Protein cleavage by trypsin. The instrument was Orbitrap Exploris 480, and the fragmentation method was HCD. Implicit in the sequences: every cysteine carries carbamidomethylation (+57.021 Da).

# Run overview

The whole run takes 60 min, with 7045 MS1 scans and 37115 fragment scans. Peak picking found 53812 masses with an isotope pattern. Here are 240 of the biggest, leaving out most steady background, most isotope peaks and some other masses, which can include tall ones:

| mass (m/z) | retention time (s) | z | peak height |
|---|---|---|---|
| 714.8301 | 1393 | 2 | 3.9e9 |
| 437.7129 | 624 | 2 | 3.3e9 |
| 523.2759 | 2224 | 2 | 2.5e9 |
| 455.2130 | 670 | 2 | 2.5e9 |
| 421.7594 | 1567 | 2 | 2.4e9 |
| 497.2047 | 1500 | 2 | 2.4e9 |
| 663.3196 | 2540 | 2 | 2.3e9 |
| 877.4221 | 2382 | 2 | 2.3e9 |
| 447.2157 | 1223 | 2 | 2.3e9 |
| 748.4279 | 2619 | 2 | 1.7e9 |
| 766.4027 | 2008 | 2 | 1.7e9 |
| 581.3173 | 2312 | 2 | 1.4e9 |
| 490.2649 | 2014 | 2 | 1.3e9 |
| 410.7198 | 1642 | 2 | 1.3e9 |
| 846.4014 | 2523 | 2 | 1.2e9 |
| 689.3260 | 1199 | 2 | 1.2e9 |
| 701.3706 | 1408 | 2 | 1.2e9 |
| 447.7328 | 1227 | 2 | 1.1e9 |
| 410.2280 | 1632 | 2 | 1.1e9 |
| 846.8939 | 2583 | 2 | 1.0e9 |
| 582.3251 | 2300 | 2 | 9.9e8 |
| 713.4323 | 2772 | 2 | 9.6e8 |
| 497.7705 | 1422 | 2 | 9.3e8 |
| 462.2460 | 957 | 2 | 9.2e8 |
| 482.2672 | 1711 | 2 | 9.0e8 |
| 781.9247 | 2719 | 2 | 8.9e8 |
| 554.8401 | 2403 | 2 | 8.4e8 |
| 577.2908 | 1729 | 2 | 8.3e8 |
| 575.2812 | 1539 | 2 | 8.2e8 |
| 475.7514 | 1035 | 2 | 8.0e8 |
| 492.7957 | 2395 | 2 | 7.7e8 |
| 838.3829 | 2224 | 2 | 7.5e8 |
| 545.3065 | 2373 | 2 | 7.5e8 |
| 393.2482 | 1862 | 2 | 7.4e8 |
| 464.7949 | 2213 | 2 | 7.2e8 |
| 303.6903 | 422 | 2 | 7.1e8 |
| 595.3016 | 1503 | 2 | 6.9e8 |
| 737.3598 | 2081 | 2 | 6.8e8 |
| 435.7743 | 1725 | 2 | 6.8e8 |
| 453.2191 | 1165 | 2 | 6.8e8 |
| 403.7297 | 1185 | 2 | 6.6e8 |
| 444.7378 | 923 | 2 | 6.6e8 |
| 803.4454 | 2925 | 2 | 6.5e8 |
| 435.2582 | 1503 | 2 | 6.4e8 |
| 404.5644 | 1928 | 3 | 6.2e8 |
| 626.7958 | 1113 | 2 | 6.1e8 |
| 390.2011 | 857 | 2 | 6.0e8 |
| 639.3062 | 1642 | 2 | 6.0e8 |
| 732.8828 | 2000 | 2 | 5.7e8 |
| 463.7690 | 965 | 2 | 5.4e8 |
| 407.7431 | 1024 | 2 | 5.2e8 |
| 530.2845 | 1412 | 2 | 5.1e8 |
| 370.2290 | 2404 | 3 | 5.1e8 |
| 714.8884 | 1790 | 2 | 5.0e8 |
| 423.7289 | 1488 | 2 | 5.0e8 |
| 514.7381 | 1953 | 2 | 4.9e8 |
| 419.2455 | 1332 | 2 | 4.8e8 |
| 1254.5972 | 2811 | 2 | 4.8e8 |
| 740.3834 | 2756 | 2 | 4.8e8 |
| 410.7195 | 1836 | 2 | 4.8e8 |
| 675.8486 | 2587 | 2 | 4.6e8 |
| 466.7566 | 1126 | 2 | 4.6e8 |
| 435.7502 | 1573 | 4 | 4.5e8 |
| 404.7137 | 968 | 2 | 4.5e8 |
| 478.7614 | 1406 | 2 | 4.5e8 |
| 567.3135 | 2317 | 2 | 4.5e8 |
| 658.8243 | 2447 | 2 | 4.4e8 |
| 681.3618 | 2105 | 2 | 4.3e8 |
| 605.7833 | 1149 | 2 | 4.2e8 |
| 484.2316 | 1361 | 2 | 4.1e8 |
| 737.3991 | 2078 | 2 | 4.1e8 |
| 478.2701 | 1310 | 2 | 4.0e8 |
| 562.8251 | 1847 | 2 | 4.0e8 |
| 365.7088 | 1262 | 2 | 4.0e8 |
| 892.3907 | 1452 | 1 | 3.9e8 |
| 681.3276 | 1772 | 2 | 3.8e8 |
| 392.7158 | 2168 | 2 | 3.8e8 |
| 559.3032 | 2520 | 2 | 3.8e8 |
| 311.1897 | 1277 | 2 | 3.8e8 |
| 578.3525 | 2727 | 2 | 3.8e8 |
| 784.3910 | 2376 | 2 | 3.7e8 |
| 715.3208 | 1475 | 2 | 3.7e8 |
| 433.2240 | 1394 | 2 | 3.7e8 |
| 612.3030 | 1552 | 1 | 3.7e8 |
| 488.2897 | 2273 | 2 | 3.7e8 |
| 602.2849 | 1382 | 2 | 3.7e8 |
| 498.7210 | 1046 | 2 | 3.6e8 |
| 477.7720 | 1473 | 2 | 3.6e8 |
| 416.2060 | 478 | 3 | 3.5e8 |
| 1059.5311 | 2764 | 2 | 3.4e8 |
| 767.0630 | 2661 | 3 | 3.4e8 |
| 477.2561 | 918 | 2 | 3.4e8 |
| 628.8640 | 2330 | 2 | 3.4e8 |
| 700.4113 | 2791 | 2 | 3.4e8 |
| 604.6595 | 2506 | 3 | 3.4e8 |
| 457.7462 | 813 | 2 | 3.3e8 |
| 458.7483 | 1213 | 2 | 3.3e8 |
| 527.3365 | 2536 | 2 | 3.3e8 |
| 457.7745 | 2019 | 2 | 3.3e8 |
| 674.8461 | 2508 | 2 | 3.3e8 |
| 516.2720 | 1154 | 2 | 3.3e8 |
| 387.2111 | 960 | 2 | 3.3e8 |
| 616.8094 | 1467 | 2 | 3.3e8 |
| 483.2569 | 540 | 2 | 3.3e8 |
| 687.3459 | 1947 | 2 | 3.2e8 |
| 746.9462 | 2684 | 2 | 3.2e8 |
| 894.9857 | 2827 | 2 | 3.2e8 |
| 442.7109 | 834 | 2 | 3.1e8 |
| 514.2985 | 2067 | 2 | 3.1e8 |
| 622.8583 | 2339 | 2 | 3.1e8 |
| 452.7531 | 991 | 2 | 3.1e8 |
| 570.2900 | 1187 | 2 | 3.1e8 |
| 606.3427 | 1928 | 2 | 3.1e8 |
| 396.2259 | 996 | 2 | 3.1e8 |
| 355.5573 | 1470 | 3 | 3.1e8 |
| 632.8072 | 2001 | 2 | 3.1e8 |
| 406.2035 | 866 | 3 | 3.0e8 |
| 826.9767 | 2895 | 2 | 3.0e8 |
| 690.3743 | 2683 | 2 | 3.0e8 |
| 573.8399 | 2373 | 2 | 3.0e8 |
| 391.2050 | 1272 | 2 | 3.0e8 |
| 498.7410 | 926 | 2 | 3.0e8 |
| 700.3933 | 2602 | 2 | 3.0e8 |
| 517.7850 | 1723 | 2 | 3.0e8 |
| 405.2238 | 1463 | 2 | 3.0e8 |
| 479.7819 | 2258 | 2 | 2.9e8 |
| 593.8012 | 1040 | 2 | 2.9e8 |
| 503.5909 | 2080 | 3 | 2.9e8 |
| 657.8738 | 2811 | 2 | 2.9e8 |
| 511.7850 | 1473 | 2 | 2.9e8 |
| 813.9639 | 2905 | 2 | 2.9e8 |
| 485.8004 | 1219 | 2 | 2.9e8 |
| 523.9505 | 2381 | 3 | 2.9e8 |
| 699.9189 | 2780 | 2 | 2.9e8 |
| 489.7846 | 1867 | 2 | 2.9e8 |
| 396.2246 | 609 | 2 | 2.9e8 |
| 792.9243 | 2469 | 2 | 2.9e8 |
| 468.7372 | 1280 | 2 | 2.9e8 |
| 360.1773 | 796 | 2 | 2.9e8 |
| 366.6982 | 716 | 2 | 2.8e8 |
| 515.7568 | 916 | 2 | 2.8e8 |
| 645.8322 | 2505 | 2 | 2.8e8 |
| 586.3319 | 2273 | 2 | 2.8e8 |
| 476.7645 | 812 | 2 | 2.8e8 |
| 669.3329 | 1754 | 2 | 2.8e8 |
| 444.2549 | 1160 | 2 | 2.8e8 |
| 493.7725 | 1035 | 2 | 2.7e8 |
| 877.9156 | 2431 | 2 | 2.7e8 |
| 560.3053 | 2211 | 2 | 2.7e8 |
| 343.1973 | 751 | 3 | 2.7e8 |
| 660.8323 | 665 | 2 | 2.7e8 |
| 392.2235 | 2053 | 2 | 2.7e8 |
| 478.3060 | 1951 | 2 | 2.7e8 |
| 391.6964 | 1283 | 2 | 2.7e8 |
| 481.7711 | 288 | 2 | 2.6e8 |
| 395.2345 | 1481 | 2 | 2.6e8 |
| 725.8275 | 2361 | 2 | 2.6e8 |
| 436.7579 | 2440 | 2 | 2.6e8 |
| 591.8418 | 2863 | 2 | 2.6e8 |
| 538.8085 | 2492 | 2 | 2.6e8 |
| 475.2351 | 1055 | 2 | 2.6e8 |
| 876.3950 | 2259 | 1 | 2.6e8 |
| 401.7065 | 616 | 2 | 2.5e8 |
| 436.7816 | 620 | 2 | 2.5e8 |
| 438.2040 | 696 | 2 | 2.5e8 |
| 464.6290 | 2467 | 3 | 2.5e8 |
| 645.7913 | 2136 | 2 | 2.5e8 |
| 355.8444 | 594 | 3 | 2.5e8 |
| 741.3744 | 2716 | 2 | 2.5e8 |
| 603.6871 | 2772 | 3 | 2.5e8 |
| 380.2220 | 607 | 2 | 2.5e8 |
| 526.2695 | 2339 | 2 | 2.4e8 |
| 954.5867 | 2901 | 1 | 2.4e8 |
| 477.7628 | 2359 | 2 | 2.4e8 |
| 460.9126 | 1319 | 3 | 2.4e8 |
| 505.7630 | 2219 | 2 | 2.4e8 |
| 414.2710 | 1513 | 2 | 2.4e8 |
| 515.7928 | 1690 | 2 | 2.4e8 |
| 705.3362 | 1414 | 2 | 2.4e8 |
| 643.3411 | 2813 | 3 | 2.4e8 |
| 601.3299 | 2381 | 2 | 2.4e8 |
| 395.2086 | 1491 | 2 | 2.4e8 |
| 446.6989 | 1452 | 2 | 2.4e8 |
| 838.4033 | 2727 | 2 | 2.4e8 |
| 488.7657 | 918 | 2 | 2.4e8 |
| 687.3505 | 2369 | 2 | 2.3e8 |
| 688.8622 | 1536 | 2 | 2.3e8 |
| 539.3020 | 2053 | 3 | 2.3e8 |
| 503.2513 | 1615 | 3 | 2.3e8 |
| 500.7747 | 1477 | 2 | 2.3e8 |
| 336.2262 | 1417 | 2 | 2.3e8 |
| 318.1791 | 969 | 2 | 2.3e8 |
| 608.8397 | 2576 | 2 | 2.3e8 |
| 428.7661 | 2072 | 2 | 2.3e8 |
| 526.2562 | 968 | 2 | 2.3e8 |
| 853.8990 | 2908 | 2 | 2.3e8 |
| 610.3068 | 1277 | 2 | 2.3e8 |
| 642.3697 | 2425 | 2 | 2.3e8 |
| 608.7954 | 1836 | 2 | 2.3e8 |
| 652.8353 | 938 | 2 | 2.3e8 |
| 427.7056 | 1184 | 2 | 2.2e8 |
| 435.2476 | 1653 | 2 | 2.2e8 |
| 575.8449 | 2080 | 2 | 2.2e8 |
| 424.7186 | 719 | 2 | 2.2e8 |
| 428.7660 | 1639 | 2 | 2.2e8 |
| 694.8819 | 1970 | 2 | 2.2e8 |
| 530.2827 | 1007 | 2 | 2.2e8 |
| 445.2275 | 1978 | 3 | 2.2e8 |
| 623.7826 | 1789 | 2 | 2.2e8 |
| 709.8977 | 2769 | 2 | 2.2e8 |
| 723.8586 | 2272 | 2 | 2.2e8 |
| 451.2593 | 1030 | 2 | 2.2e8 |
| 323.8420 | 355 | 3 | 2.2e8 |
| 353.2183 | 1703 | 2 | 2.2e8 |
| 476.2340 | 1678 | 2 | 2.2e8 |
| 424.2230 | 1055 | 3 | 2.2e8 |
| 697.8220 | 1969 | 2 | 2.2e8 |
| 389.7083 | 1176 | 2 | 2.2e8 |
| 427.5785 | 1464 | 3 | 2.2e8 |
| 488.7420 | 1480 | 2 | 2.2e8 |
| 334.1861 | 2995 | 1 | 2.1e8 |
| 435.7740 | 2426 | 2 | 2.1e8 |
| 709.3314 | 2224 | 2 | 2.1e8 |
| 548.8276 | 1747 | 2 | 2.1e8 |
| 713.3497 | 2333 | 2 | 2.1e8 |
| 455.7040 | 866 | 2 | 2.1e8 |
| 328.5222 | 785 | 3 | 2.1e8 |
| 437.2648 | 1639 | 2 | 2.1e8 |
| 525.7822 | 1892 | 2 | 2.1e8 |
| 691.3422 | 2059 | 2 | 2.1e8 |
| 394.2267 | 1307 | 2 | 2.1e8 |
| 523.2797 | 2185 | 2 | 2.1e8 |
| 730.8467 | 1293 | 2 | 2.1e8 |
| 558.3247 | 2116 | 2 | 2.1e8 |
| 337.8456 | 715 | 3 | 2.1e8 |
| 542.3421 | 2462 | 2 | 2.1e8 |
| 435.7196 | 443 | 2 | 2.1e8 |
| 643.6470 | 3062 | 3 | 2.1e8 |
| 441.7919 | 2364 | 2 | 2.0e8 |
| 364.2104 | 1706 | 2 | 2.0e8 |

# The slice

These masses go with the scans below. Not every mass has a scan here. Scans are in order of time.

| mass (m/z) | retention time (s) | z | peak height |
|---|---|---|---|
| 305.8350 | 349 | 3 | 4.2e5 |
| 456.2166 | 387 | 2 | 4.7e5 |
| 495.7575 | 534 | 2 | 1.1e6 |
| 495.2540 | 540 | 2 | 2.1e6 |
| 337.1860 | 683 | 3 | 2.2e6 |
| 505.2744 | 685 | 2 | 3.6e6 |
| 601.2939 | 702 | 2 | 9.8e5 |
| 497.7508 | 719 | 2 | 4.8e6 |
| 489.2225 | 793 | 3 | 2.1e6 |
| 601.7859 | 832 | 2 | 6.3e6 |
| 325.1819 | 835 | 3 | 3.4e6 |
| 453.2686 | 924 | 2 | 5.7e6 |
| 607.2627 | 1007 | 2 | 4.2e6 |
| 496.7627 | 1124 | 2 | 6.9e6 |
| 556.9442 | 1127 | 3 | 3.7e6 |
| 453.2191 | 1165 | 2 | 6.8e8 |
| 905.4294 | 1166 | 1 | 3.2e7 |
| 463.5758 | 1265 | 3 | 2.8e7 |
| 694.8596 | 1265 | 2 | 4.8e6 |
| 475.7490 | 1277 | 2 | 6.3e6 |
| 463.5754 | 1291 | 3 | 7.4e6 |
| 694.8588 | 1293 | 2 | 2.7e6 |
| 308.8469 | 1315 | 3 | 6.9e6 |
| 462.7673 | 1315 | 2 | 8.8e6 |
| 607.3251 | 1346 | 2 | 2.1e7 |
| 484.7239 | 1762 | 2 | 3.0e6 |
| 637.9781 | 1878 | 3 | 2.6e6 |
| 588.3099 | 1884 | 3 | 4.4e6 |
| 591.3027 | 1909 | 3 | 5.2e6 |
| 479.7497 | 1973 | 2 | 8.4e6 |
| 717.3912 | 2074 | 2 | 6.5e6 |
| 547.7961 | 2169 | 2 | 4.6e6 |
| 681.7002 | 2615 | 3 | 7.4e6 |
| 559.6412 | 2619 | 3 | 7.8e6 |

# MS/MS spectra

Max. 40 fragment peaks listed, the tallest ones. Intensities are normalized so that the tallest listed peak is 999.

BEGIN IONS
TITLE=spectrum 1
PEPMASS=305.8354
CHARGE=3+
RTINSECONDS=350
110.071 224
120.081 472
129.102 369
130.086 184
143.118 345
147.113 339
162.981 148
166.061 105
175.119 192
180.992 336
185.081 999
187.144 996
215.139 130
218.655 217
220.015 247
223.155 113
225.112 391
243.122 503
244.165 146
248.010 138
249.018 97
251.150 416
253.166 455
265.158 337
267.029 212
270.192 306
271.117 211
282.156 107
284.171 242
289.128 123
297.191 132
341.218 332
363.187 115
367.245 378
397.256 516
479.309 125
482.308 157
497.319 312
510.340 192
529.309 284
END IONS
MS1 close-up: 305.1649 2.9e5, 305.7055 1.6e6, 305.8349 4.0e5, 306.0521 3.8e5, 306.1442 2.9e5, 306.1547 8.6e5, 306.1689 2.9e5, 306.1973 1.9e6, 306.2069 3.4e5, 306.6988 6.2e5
Interpretation: no confident match

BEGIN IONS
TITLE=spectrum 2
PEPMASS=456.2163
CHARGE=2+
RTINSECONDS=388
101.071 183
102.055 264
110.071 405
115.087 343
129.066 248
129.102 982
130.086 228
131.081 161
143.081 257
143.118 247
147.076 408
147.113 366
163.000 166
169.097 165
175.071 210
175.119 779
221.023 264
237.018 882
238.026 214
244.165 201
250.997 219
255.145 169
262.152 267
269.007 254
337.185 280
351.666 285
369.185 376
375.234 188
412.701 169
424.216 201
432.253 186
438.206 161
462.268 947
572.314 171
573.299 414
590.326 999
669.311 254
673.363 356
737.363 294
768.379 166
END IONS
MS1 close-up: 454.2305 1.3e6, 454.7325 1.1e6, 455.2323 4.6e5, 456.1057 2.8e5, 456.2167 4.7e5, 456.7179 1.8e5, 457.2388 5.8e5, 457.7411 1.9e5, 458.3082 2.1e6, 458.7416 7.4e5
Interpretation: SSM[+15.9949]QSLSR
Chance of being right: 99%
Peak assignments:
- immonium Q, 101.071
- a2, 147.076
- b2, 175.071
- y1, 175.119
- y2, 262.152
- y6-64(2+), 337.185
- y6(2+), 369.185
- y3, 375.234
- y7(2+), 412.701
- parent-64(2+), 424.216
- y4, 462.268
- y5-18, 572.314
- y5-17, 573.299
- y5, 590.326
- y6-64, 673.363
- y6, 737.363

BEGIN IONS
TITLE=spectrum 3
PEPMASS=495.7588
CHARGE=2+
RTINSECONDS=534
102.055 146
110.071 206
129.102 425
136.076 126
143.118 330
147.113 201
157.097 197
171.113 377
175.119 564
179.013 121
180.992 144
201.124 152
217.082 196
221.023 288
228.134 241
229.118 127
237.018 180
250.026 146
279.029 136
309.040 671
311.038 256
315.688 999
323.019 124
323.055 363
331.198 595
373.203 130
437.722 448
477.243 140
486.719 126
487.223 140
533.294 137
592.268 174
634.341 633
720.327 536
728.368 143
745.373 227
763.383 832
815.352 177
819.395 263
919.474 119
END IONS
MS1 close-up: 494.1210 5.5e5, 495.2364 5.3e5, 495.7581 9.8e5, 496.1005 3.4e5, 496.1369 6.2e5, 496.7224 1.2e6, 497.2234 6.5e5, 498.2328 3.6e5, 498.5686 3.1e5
Interpretation: AVVGADGSASR isolated at M+1
Chance of being right: 90%
Peak assignments:
- a2, 143.118
- b2, 171.113
- y1, 175.119
- VGA internal, 228.134
- y5, 477.243
- y6, 592.268
- y8, 720.327
- y9, 819.395

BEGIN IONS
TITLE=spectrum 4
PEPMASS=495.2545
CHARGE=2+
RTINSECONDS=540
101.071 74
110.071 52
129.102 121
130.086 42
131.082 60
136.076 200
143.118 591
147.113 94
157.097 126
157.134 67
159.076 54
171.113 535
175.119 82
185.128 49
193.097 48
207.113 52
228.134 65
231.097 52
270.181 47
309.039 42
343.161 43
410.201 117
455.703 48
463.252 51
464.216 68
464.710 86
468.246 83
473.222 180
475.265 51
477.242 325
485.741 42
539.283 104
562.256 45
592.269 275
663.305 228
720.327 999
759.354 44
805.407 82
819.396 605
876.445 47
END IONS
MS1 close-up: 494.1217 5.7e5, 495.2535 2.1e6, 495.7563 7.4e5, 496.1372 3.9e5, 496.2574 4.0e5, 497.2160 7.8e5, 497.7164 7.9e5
Interpretation: AVVGADGSASR
Chance of being right: 99%
Peak assignments:
- VG-28 internal, 129.102
- SA-28 internal, 131.082
- a2, 143.118
- VG internal, 157.097
- SA internal, 159.076
- b2, 171.113
- y1, 175.119
- VGA internal, 228.134
- b3, 270.181
- VGAD internal, 343.161
- y9(2+), 410.201
- y5, 477.242
- y6, 592.269
- y7, 663.305
- y8, 720.327
- y9, 819.396

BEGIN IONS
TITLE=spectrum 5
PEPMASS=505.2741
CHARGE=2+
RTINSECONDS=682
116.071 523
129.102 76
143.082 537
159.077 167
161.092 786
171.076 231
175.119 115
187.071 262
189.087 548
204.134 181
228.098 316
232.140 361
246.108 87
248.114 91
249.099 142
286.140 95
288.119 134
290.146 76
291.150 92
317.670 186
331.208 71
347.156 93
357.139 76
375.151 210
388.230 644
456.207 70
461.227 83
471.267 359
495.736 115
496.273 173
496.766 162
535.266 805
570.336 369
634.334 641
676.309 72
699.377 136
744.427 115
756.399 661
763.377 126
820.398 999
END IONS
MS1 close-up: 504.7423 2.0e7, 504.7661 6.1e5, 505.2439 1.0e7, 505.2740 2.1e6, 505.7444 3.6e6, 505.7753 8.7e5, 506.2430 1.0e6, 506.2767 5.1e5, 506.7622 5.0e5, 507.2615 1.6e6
Interpretation: QHADAVAIGK
Chance of being right: 60%
Peak assignments:
- y1-18, 129.102
- y2, 204.134
- b2-18, 248.114
- b2-17, 249.099
- parent-18(2+), 496.273
- parent-17(2+), 496.766
- b7-17, 676.309
- y8, 744.427
Looks chimeric with: STGEVM[+15.9949]GVGR [z=2] - y1 175.119, b2 189.087, y2 232.140, b3 246.108, y3 331.208, b4 375.151, y4 388.230, y5 535.266, y6 634.334, y7 763.377, y8 820.398

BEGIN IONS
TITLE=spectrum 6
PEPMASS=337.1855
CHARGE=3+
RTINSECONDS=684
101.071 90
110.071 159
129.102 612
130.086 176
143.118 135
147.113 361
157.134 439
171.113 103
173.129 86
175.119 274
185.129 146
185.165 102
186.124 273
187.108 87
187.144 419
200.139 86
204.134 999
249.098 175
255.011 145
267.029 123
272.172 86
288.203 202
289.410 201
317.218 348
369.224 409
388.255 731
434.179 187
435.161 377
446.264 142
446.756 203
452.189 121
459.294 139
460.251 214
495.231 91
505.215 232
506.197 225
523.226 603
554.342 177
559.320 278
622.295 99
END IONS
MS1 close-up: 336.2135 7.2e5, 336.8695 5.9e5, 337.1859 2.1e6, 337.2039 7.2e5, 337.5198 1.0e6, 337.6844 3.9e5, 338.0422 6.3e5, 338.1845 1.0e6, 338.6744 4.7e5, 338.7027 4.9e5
Interpretation: QHADAVAIGK
Chance of being right: 99%
Peak assignments:
- a1, 101.071
- immonium H, 110.071
- y1-18, 129.102
- y1-17, 130.086
- AV-28 internal, 143.118
- y1, 147.113
- AI-28 internal, 157.134
- AV internal, 171.113
- AI internal, 185.129
- y2-18, 186.124
- y2-17, 187.108
- y2, 204.134
- b2-17, 249.098
- y3, 317.218
- y4, 388.255
- b4-18, 434.179
- b4-17, 435.161
- b4, 452.189
- a5, 495.231
- b5-18, 505.215
- b5-17, 506.197
- b5, 523.226
- b6, 622.295

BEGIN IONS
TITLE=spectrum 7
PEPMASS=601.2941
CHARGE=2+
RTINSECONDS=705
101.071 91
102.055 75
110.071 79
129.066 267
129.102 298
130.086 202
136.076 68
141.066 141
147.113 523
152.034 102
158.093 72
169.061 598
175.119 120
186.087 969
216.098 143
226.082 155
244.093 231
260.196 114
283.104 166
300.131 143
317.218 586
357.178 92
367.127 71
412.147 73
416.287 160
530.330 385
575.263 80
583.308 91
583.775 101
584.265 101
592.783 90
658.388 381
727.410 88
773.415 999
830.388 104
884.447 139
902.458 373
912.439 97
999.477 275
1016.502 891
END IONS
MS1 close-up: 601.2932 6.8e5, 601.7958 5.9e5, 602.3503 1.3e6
Interpretation: GQNEDQNVGIK
Chance of being right: 99%
Peak assignments:
- immonium Q, 101.071
- immonium E, 102.055
- y1-18, 129.102
- y1-17, 130.086
- y1, 147.113
- a2, 158.093
- b2-17, 169.061
- b2, 186.087
- NE-28 internal, 216.098
- NE-18 internal, 226.082
- NE internal, 244.093
- y2, 260.196
- b3-17, 283.104
- b3, 300.131
- y3, 317.218
- b4-17, 412.147
- y4, 416.287
- y5, 530.330
- parent-17(2+), 592.783
- y6, 658.388
- y7, 773.415
- y8-18, 884.447
- y8, 902.458
- y9-17, 999.477
- y9, 1016.502

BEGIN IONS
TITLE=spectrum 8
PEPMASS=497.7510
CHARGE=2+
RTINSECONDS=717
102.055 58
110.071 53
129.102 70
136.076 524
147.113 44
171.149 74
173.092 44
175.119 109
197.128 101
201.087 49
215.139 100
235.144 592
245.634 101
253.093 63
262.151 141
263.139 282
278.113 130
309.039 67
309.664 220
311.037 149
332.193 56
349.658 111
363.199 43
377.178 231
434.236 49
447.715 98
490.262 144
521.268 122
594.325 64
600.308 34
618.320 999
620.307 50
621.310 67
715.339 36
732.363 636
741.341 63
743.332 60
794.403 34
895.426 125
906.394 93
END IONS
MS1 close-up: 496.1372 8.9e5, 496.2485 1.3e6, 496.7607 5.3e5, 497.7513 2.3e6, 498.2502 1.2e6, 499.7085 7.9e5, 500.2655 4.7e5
Interpretation: VYNPSATSR
Chance of being right: 99%
Peak assignments:
- immonium Y, 136.076
- AT internal, 173.092
- y1, 175.119
- a2, 235.144
- y2, 262.151
- b2, 263.139
- YN internal, 278.113
- y6(2+), 309.664
- y3, 363.199
- b3, 377.178
- y4, 434.236
- y5, 521.268
- y6-18, 600.308
- y6, 618.320
- b7-18, 715.339
- y7, 732.363
- y8, 895.426

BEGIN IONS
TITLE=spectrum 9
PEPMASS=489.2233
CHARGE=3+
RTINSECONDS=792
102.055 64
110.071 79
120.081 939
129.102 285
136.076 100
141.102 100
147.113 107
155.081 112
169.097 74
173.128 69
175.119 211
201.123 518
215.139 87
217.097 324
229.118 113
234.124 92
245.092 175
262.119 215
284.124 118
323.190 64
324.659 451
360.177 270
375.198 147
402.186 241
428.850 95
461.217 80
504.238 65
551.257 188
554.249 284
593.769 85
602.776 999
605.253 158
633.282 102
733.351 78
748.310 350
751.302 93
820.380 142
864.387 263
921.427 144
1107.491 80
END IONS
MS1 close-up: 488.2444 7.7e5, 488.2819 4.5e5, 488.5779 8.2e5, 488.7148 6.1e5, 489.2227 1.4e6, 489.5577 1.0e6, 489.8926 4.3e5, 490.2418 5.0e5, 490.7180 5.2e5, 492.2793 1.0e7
Interpretation: FNPGETSKDDAER
Chance of being right: 99%
Peak assignments:
- immonium E, 102.055
- immonium F, 120.081
- PG internal, 155.081
- y1, 175.119
- a2, 234.124
- b2-17, 245.092
- b2, 262.119
- PGE internal, 284.124
- y3, 375.198
- y11(3+), 402.186
- y8(2+), 461.217
- y10(2+), 554.249
- y11-18(2+), 593.769
- y11(2+), 602.776
- y5, 605.253
- y6, 733.351
- y7, 820.380
- y8, 921.427
- y10, 1107.491

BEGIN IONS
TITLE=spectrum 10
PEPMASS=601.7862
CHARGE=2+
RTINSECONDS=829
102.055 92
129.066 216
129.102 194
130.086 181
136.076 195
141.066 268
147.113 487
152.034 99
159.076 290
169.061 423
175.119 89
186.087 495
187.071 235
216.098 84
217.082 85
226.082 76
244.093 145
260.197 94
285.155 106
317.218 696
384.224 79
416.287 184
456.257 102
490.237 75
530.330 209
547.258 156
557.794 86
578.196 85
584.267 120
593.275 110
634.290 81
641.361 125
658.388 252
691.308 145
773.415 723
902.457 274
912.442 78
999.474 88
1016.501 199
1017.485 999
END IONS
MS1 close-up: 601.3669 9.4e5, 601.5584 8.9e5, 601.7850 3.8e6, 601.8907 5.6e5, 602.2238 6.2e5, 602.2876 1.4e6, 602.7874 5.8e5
Relative to scan 7, this peptide measures about 0.98 Da heavier. The peaks in common include that scan's y1, y2, y3, y4, y5, y6, y7 and y8. Shifted by that mass: scan 7's y9 to 1017.485.
Interpretation: GQN[+0.9840]EDQNVGIK
Chance of being right: 95%
Peak assignments:
- immonium E, 102.055
- y1-18, 129.102
- y1-17, 130.086
- y1, 147.113
- b2-17, 169.061
- b2, 186.087
- QN[+0.9840]-28 internal, 216.098
- QN[+0.9840] internal, 244.093
- y2, 260.197
- y3, 317.218
- NVGI internal, 384.224
- y4, 416.287
- y5, 530.330
- parent-17(2+), 593.275
- y6-17, 641.361
- y6, 658.388
- y7, 773.415
- y8, 902.457
- y9-18, 999.474
- y9, 1017.485

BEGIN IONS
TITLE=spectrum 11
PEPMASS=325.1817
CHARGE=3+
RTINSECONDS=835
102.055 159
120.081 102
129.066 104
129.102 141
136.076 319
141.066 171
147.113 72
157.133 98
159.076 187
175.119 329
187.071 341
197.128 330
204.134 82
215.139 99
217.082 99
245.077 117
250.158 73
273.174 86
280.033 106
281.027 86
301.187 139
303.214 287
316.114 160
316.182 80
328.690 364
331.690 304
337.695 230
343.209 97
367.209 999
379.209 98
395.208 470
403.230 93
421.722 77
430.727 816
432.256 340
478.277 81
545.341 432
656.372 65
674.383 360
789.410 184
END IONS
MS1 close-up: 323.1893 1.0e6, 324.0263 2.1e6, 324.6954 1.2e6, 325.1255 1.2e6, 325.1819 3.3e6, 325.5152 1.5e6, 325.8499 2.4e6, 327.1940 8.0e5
Interpretation: IADELEKR
Chance of being right: 99%
Peak assignments:
- immonium E, 102.055
- a2, 157.133
- AD-28 internal, 159.076
- y1, 175.119
- AD internal, 187.071
- DE-28 internal, 217.082
- DE internal, 245.077
- y4(2+), 273.174
- y2, 303.214
- ADE internal, 316.114
- y5-18(2+), 328.690
- y5(2+), 337.695
- y6(2+), 395.208
- y7-18(2+), 421.722
- y7(2+), 430.727
- y3, 432.256
- y4, 545.341
- y5-18, 656.372
- y5, 674.383
- y6, 789.410

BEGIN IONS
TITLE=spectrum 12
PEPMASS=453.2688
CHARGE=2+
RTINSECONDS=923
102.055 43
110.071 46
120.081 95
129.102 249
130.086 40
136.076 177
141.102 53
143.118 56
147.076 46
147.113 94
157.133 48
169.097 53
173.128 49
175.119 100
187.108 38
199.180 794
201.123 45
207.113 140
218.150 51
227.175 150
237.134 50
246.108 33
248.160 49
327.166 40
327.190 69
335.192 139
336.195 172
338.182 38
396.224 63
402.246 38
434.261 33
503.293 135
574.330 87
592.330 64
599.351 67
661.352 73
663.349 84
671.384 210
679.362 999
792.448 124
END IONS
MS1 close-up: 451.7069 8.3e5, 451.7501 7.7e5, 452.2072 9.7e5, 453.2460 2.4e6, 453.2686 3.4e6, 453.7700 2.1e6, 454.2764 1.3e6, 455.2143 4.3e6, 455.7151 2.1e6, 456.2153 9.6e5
Interpretation: LISGTVSTK
Chance of being right: 99%
Peak assignments:
- y1-18, 129.102
- y1-17, 130.086
- y1, 147.113
- VS-18 internal, 169.097
- IS-28 internal, 173.128
- VS internal, 187.108
- a2, 199.180
- IS internal, 201.123
- b2, 227.175
- SGT internal, 246.108
- y2, 248.160
- y3, 335.192
- y4, 434.261
- y6, 592.330
- y7-18, 661.352
- y7, 679.362
- y8, 792.448

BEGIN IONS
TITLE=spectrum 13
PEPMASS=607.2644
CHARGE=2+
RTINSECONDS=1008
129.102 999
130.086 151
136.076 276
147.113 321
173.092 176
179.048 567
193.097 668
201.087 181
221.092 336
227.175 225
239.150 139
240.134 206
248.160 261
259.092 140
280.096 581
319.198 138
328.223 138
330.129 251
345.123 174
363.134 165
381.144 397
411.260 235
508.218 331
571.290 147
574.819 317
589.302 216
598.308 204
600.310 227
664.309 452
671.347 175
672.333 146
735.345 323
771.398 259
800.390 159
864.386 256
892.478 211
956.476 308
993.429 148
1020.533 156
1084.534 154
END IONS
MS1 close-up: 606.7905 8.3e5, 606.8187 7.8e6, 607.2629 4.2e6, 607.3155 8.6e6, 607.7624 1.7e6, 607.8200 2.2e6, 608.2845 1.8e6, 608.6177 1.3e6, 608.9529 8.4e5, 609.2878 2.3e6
Interpretation: GYEEAGVAM[+15.9949]DR
Chance of being right: 90%
Peak assignments:
- immonium Y, 136.076
- a2, 193.097
- b2, 221.092
- EEA internal, 330.129
- y4, 508.218
- y6-64, 600.310
- y6, 664.309
- y7-64, 671.347
- y7, 735.345
- y8-64, 800.390
- y8, 864.386
- y9, 993.429

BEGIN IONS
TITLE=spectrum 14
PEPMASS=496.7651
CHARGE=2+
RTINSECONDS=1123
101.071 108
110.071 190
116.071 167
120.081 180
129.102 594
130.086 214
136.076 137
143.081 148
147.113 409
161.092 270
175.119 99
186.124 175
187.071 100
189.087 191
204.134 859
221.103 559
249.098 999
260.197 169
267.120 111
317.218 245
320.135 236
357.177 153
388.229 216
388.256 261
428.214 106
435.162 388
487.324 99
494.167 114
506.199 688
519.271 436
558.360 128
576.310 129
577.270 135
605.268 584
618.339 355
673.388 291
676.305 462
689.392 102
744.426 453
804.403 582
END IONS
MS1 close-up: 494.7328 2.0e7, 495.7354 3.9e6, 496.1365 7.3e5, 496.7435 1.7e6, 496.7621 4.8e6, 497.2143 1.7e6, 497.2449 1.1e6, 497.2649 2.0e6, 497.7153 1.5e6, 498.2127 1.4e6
Compared with scan 6, the neutral mass is about 17.02 Da lighter. Recurring here: scan 6's y1, y2, y3 and y4. Moved by the same mass: scan 6's b4 to 435.162, b5 to 506.199, b6 to 605.268.
Interpretation: [-17.0265]-QHADAVAIGK
Chance of being right: 90%
Peak assignments:
- immonium Q, 101.071
- immonium H, 110.071
- y1-18, 129.102
- y1-17, 130.086
- y1, 147.113
- y2-18, 186.124
- AD internal, 187.071
- y2, 204.134
- a2, 221.103
- b2, 249.098
- y3, 317.218
- b3, 320.135
- ADAV internal, 357.177
- y4, 388.256
- b4, 435.162
- y5, 487.324
- b5, 506.199
- y6, 558.360
- a6, 577.270
- b6, 605.268
- y7, 673.388
- b7, 676.305
- y8, 744.426

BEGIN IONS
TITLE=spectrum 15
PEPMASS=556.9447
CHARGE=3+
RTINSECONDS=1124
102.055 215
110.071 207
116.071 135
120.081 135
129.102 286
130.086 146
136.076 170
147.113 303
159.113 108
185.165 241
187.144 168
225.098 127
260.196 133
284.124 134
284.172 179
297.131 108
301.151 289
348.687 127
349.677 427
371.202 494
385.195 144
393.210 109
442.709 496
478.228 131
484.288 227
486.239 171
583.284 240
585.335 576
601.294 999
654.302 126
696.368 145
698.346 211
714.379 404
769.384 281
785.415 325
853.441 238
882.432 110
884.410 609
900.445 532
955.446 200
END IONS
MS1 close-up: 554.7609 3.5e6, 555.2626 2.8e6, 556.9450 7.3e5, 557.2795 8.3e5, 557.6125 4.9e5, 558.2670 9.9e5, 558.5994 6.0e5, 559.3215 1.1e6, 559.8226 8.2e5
Interpretation: TLRDDPADAETISHK
Chance of being right: 99%
Peak assignments:
- immonium E, 102.055
- immonium H, 110.071
- y1-18, 129.102
- y1-17, 130.086
- y1, 147.113
- a2, 187.144
- SH internal, 225.098
- DPA internal, 284.124
- y2, 284.172
- b5(2+), 301.151
- y6-18(2+), 348.687
- b6(2+), 349.677
- y3, 371.202
- b7(2+), 385.195
- y7(2+), 393.210
- b8(2+), 442.709
- b9(2+), 478.228
- y4, 484.288
- y9(2+), 486.239
- b5-18, 583.284
- y5, 585.335
- b5, 601.294
- y6-18, 696.368
- b6, 698.346
- y6, 714.379
- b7, 769.384
- y7, 785.415
- y8-18, 882.432
- b8, 884.410
- y8, 900.445
- b9, 955.446

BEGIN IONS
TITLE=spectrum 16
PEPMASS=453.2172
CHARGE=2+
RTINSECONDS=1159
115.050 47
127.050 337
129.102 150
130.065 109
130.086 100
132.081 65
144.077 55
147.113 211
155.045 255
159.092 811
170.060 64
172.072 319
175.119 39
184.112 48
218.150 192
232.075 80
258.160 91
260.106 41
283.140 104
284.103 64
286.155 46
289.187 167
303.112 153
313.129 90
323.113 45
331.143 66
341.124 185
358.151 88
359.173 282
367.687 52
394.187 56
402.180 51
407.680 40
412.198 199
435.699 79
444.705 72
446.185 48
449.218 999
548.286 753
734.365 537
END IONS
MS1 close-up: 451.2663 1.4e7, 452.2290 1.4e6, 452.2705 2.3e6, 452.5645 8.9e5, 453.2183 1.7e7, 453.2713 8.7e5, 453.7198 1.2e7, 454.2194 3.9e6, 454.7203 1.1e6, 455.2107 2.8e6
Interpretation: GNWVCAAK
Chance of being right: 99%
Peak assignments:
- y1-18, 129.102
- y1-17, 130.086
- a2, 144.077
- y1, 147.113
- b2-17, 155.045
- immonium W, 159.092
- b2, 172.072
- y2, 218.150
- CA internal, 232.075
- WV-28 internal, 258.160
- VC internal, 260.106
- WV internal, 286.155
- y3, 289.187
- CAA internal, 303.112
- VCA internal, 331.143
- b3-17, 341.124
- b3, 358.151
- y6-17(2+), 359.173
- y6(2+), 367.687
- VCAA internal, 402.180
- parent-17(2+), 444.705
- WVC internal, 446.185
- y4, 449.218
- y5, 548.286
- y6, 734.365

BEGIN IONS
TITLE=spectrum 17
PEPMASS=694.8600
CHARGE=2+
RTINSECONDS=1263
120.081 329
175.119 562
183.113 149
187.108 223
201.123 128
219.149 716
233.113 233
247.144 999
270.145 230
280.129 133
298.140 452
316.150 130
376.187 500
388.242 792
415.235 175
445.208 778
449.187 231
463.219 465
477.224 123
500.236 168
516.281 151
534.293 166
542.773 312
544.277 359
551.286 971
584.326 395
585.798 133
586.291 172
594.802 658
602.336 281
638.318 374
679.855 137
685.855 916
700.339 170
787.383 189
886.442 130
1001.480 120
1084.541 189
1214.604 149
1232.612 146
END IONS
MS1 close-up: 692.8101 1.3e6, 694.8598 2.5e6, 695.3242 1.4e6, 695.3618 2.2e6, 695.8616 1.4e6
Interpretation: LSSPTSVDVDGRR
Chance of being right: 99%
Peak assignments:
- y1, 175.119
- b2-18, 183.113
- SV internal, 187.108
- b2, 201.123
- b3-18, 270.145
- y3, 388.242
- PTSVD internal, 500.236
- y10-17(2+), 542.773
- y10(2+), 551.286
- y5-18, 584.326
- y11-18(2+), 585.798
- y11-17(2+), 586.291
- y11(2+), 594.802
- y5, 602.336
- y12(2+), 638.318
- parent-18(2+), 685.855
- y6-17, 700.339
- b8, 787.383
- b10, 1001.480
- y10-17, 1084.541
- b12, 1214.604

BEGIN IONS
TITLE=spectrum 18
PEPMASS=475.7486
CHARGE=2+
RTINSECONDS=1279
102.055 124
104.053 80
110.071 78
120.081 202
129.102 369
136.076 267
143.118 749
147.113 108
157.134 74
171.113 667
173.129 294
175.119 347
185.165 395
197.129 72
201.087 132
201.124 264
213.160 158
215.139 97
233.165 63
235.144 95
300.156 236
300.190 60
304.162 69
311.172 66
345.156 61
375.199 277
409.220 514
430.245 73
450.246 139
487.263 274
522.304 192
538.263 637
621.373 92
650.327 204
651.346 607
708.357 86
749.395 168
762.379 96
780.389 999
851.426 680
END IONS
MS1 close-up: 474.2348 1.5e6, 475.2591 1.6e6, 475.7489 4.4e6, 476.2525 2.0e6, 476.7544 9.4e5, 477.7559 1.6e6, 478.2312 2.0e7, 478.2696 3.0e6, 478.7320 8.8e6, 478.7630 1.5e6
Interpretation: VAELYAER
Chance of being right: 99%
Peak assignments:
- immonium E, 102.055
- immonium Y, 136.076
- a2, 143.118
- b2, 171.113
- y1, 175.119
- AE internal, 201.087
- b3, 300.156
- y2, 304.162
- y3, 375.199
- y4, 538.263
- y5, 651.346
- y6-18, 762.379
- y6, 780.389
- y7, 851.426

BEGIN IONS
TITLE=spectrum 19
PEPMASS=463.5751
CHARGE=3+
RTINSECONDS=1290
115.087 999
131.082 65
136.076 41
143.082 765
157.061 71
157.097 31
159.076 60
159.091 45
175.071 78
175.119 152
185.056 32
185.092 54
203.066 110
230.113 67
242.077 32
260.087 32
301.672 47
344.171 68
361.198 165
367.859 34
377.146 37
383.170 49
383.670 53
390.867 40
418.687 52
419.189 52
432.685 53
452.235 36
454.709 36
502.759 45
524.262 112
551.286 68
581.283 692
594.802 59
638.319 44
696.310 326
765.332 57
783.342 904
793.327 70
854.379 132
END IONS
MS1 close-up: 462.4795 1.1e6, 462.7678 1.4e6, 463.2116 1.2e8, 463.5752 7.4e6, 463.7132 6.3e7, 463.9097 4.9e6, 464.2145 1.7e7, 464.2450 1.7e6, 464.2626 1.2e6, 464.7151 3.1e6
Same neutral mass as scan 17, at another charge and at about the same time. The peaks in common include scan 17's y1, y10(2+), y11(2+) and y12(2+).
Interpretation: LSSPTSVDVDGRR
Chance of being right: 90%
Peak assignments:
- y1, 175.119
- y5(2+), 301.672
- y10(3+), 367.859
- y8(2+), 452.235
- y9(2+), 502.759
- y10(2+), 551.286
- y11(2+), 594.802
- y12(2+), 638.319
Looks chimeric with: AASDGYWR [z=2] - b2 143.082, b3 230.113, y2 361.198, y3 524.262, y4 581.283, y5 696.310, y6 783.342, y7 854.379

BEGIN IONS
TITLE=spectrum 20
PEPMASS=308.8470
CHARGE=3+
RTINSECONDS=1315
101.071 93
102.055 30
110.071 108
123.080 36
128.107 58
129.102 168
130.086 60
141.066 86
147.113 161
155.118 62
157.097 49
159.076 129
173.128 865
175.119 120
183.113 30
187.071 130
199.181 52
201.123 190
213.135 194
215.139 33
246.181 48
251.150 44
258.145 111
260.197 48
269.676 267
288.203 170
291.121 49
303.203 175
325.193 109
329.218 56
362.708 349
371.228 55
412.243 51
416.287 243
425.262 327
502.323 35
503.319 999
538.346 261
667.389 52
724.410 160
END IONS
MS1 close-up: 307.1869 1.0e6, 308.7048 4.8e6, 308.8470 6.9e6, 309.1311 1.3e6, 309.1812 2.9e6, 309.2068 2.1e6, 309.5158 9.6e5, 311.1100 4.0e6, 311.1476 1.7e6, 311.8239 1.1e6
Interpretation: TVGELHLR
Chance of being right: 99%
Peak assignments:
- immonium E, 102.055
- immonium H, 110.071
- VG-28 internal, 129.102
- VG internal, 157.097
- GE-28 internal, 159.076
- a2, 173.128
- y1, 175.119
- b2-18, 183.113
- GE internal, 187.071
- b2, 201.123
- y3(2+), 213.135
- LH internal, 251.150
- b3, 258.145
- y4(2+), 269.676
- y2, 288.203
- y5-18(2+), 325.193
- y6(2+), 362.708
- y7(2+), 412.243
- y3, 425.262
- y4, 538.346
- y5, 667.389
- y6, 724.410

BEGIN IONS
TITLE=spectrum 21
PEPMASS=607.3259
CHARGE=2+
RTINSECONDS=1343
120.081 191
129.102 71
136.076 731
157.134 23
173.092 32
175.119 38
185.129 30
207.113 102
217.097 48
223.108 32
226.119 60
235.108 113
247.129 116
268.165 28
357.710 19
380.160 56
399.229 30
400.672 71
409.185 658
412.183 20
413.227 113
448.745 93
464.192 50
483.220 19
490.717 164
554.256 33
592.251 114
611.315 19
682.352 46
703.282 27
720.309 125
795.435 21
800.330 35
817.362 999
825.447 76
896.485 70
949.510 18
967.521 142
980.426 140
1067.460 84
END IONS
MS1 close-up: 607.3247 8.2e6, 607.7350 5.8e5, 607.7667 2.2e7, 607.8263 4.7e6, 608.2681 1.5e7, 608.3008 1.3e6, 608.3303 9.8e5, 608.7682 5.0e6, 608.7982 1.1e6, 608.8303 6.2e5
Interpretation: ATLKPEGQAALD
Chance of being right: 70%
Peak assignments:
- b2, 173.092
- y2, 247.129
- b3-18, 268.165
- b8(2+), 413.227
- b9(2+), 448.745
- b8, 825.447
- b9, 896.485
- b10-18, 949.510
- b10, 967.521

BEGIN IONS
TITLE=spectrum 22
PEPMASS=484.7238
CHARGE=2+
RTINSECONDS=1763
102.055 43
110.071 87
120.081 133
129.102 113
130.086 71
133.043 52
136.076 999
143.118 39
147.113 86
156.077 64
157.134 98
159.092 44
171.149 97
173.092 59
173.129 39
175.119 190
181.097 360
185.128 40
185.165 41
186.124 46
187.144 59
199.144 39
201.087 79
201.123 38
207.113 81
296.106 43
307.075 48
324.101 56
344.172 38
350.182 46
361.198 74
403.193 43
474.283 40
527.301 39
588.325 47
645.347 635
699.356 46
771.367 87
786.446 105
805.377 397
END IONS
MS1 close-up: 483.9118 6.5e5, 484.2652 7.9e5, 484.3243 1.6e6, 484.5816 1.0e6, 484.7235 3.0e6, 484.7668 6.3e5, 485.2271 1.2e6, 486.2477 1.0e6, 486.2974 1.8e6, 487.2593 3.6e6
Interpretation: YCGNLWR
Chance of being right: 98%
Peak assignments:
- immonium C(cam), 133.043
- immonium Y, 136.076
- immonium W, 159.092
- y1, 175.119
- a2, 296.106
- b2, 324.101
- y2-17, 344.172
- y2, 361.198
- y6(2+), 403.193
- y3, 474.283
- y4, 588.325
- y5, 645.347
- y6, 805.377

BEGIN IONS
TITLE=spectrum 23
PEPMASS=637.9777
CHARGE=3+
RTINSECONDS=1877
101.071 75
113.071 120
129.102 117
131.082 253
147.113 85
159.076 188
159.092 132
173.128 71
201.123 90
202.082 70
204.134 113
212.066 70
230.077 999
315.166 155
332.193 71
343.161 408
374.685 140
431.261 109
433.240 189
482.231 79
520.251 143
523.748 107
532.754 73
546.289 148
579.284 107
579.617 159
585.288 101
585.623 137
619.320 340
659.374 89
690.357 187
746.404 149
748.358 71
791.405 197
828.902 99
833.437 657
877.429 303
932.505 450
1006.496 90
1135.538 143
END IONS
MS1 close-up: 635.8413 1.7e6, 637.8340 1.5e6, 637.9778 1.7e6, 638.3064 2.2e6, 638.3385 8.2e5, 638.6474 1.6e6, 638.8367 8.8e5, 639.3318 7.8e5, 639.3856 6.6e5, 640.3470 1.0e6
Interpretation: GTPGIDHVESQTAWTQGK
Chance of being right: 99%
Peak assignments:
- immonium Q, 101.071
- y1-18, 129.102
- a2, 131.082
- y1, 147.113
- b2, 159.076
- immonium W, 159.092
- y2, 204.134
- y3-17, 315.166
- y3, 332.193
- y4, 433.240
- PGIDH internal, 520.251
- y16(3+), 585.288
- y16(3+)+i, 585.623
- y5, 619.320
- y6, 690.357
- y7, 791.405
- y15(2+), 828.902
- y16(2+), 877.429
- y9, 1006.496
- y10, 1135.538

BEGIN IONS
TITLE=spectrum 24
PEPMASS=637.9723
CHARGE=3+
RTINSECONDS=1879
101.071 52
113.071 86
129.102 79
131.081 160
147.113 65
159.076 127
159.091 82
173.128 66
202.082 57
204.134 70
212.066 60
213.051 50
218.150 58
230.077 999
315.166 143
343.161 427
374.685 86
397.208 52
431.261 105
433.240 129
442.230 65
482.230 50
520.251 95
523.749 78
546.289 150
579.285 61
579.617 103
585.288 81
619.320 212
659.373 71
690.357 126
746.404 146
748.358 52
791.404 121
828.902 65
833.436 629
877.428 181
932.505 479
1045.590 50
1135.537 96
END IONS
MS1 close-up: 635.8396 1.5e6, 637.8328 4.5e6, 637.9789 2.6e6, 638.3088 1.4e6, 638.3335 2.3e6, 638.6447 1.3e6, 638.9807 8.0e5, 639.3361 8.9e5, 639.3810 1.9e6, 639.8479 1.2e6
The same precursor as scan 23 and at about the same time. Recurring here: that scan's y4, y5, y6, y7, y10, y15(2+), y16(2+) and y16(3+).
Interpretation: GTPGIDHVESQTAWTQGK
Chance of being right: 90%
Peak assignments:
- immonium Q, 101.071
- y1-18, 129.102
- a2, 131.081
- y1, 147.113
- b2, 159.076
- immonium W, 159.091
- y2, 204.134
- y3-17, 315.166
- y4, 433.240
- PGIDH internal, 520.251
- y16(3+), 585.288
- y5, 619.320
- y6, 690.357
- y7, 791.404
- y15(2+), 828.902
- y16(2+), 877.428
- y10, 1135.537

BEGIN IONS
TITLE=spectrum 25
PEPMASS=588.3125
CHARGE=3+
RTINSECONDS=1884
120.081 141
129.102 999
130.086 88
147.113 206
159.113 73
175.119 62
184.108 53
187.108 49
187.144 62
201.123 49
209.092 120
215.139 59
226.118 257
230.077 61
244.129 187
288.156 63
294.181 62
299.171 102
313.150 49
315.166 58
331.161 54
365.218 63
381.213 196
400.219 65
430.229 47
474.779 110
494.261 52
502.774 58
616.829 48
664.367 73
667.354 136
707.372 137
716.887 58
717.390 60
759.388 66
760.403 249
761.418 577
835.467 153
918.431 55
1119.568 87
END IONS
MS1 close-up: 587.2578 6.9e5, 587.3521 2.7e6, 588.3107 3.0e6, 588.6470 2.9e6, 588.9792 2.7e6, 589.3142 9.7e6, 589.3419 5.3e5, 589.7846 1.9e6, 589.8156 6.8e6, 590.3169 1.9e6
Interpretation: DKSVTIDDKPAIDAFK
Chance of being right: 99%
Peak assignments:
- immonium F, 120.081
- y1-18, 129.102
- y1-17, 130.086
- y1, 147.113
- SV-28 internal, 159.113
- SV internal, 187.108
- TI-28 internal, 187.144
- VT internal, 201.123
- TI internal, 215.139
- b2-18, 226.118
- b2, 244.129
- SVT internal, 288.156
- y2, 294.181
- b3-18, 313.150
- b3, 331.161
- y3, 365.218
- y7(2+), 381.213
- b4, 430.229
- y9-17(2+), 494.261
- y9(2+), 502.774
- y11(2+), 616.829
- y6, 664.367
- y12(2+), 667.354
- y13(2+), 716.887
- y13(2+)+i, 717.390
- b7, 759.388
- y14(2+), 760.403
- y7, 761.418
- y10, 1119.568

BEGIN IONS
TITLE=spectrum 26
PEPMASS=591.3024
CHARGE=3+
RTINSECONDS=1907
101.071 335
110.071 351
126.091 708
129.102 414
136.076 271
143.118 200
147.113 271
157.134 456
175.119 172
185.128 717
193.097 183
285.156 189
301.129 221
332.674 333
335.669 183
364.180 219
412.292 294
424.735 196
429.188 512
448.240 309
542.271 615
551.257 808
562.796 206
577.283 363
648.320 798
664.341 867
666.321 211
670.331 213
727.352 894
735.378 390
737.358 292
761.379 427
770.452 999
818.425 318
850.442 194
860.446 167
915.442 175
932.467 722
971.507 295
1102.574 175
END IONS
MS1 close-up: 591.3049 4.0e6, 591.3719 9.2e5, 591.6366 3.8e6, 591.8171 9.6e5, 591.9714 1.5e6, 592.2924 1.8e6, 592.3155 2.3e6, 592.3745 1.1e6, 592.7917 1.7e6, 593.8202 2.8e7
Interpretation: not identified

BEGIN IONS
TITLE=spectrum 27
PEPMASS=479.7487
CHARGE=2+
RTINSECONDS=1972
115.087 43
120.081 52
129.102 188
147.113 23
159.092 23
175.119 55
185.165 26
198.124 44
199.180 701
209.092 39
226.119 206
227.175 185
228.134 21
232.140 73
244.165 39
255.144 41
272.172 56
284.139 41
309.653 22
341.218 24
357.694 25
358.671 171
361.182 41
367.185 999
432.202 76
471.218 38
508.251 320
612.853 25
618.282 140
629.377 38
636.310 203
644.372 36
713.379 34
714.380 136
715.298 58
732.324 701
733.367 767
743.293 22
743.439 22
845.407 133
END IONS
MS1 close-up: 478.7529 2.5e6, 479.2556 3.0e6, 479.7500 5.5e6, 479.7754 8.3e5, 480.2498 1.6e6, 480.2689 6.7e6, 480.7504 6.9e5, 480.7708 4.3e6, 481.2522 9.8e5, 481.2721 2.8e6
Interpretation: IINWCPR
Chance of being right: 99%
Peak assignments:
- immonium W, 159.092
- y1, 175.119
- a2, 199.180
- b2, 227.175
- y2-17, 255.144
- y2, 272.172
- b3, 341.218
- y3, 432.202
- y4, 618.282
- y5-17, 715.298
- y5, 732.324
- y6, 845.407

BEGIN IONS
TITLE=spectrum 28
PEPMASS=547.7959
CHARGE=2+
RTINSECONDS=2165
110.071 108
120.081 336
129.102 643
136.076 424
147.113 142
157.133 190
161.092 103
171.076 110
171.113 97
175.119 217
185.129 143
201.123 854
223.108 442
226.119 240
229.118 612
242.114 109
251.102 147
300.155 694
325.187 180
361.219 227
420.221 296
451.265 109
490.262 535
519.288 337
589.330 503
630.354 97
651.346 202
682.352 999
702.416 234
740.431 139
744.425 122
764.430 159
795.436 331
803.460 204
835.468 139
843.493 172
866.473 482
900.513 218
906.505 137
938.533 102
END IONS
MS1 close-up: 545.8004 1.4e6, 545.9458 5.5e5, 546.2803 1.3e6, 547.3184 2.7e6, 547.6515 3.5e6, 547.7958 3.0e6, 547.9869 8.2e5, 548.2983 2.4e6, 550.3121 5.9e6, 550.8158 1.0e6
Interpretation: TSAALAELYR
Chance of being right: 90%
Peak assignments:
- immonium Y, 136.076
- a2, 161.092
- b2-18, 171.076
- y1, 175.119
- b3-18, 242.114
- y3, 451.265
- y5, 651.346
- y6, 764.430
- y7, 835.468
- y8, 906.505

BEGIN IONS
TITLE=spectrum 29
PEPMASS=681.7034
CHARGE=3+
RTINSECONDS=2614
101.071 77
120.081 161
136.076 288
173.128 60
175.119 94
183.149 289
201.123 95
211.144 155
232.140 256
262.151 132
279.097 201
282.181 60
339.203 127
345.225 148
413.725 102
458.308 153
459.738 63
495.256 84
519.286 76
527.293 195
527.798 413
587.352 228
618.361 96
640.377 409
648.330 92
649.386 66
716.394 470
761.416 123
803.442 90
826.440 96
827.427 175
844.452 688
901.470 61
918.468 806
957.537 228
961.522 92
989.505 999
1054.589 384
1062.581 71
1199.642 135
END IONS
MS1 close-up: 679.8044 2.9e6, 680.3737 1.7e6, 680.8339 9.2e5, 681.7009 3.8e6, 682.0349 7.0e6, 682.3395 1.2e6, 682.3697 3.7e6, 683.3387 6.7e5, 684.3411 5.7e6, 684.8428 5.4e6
Interpretation: RLQEIYDAPIQEELIGR
Chance of being right: 99%
Peak assignments:
- immonium Q, 101.071
- immonium Y, 136.076
- y1, 175.119
- PI-28 internal, 183.149
- PI internal, 211.144
- y2, 232.140
- YD internal, 279.097
- API internal, 282.181
- PIQ internal, 339.203
- y3, 345.225
- y7-18(2+), 413.725
- y4, 458.308
- b7(2+), 459.738
- b8(2+), 495.256
- y9-17(2+), 519.286
- b4, 527.293
- y9(2+), 527.798
- y5, 587.352
- b5, 640.377
- y6, 716.394
- b6, 803.442
- y7-18, 826.440
- y7-17, 827.427
- y7, 844.452
- b7, 918.468
- y8, 957.537
- b8, 989.505
- y9, 1054.589
- b10, 1199.642

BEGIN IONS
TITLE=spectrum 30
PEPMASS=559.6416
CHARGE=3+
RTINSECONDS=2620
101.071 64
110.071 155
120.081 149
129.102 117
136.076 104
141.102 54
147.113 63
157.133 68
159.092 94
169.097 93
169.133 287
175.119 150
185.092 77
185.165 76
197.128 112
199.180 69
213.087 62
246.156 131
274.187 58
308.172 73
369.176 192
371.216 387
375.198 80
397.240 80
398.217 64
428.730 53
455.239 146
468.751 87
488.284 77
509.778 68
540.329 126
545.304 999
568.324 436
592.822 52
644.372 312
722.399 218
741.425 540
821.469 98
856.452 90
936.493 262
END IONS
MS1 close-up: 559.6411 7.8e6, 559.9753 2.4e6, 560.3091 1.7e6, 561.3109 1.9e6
Interpretation: FLHGLPGVDPVGLEAR
Chance of being right: 99%
Peak assignments:
- immonium H, 110.071
- immonium F, 120.081
- PV-28 internal, 169.133
- y1, 175.119
- DP-28 internal, 185.092
- PV internal, 197.128
- DP internal, 213.087
- y2, 246.156
- LHG internal, 308.172
- PGVD internal, 369.176
- y7(2+), 371.216
- y3, 375.198
- b3, 398.217
- y8(2+), 428.730
- b4, 455.239
- b9(2+), 468.751
- y4, 488.284
- a5, 540.329
- y5, 545.304
- b5, 568.324
- y6, 644.372
- b7, 722.399
- y7, 741.425
- b8, 821.469
- y8, 856.452
- b9, 936.493

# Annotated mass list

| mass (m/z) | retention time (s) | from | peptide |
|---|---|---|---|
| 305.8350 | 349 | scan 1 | unassigned |
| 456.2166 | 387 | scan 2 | SSM[+15.9949]QSLSR |
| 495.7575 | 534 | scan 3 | AVVGADGSASR isolated at M+1 |
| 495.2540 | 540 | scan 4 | AVVGADGSASR |
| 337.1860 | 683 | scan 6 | QHADAVAIGK |
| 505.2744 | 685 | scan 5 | QHADAVAIGK (uncertain) |
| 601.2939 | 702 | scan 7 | GQNEDQNVGIK |
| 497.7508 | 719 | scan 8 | VYNPSATSR |
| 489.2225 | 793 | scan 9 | FNPGETSKDDAER |
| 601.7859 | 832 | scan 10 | GQN[+0.9840]EDQNVGIK |
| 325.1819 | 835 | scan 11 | IADELEKR |
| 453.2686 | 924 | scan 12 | LISGTVSTK |
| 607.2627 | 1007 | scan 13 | GYEEAGVAM[+15.9949]DR |
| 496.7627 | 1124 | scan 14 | [-17.0265]-QHADAVAIGK |
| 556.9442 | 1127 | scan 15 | TLRDDPADAETISHK |
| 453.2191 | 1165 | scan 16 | GNWVCAAK |
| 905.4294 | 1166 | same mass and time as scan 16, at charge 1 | GNWVCAAK |
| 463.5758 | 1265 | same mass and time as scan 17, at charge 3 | LSSPTSVDVDGRR |
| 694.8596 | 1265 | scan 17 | LSSPTSVDVDGRR |
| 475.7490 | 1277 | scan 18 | VAELYAER |
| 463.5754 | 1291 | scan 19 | LSSPTSVDVDGRR |
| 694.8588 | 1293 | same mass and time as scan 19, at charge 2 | LSSPTSVDVDGRR |
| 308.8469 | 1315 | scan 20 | TVGELHLR |
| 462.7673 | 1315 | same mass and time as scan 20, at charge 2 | TVGELHLR |
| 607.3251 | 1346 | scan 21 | ATLKPEGQAALD (uncertain) |
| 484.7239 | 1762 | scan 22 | YCGNLWR |
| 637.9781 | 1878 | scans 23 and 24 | GTPGIDHVESQTAWTQGK |
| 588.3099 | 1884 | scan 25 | DKSVTIDDKPAIDAFK |
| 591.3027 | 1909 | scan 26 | unassigned |
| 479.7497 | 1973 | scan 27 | IINWCPR |
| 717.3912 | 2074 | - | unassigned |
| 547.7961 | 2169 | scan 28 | TSAALAELYR |
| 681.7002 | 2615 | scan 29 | RLQEIYDAPIQEELIGR |
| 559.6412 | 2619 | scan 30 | FLHGLPGVDPVGLEAR |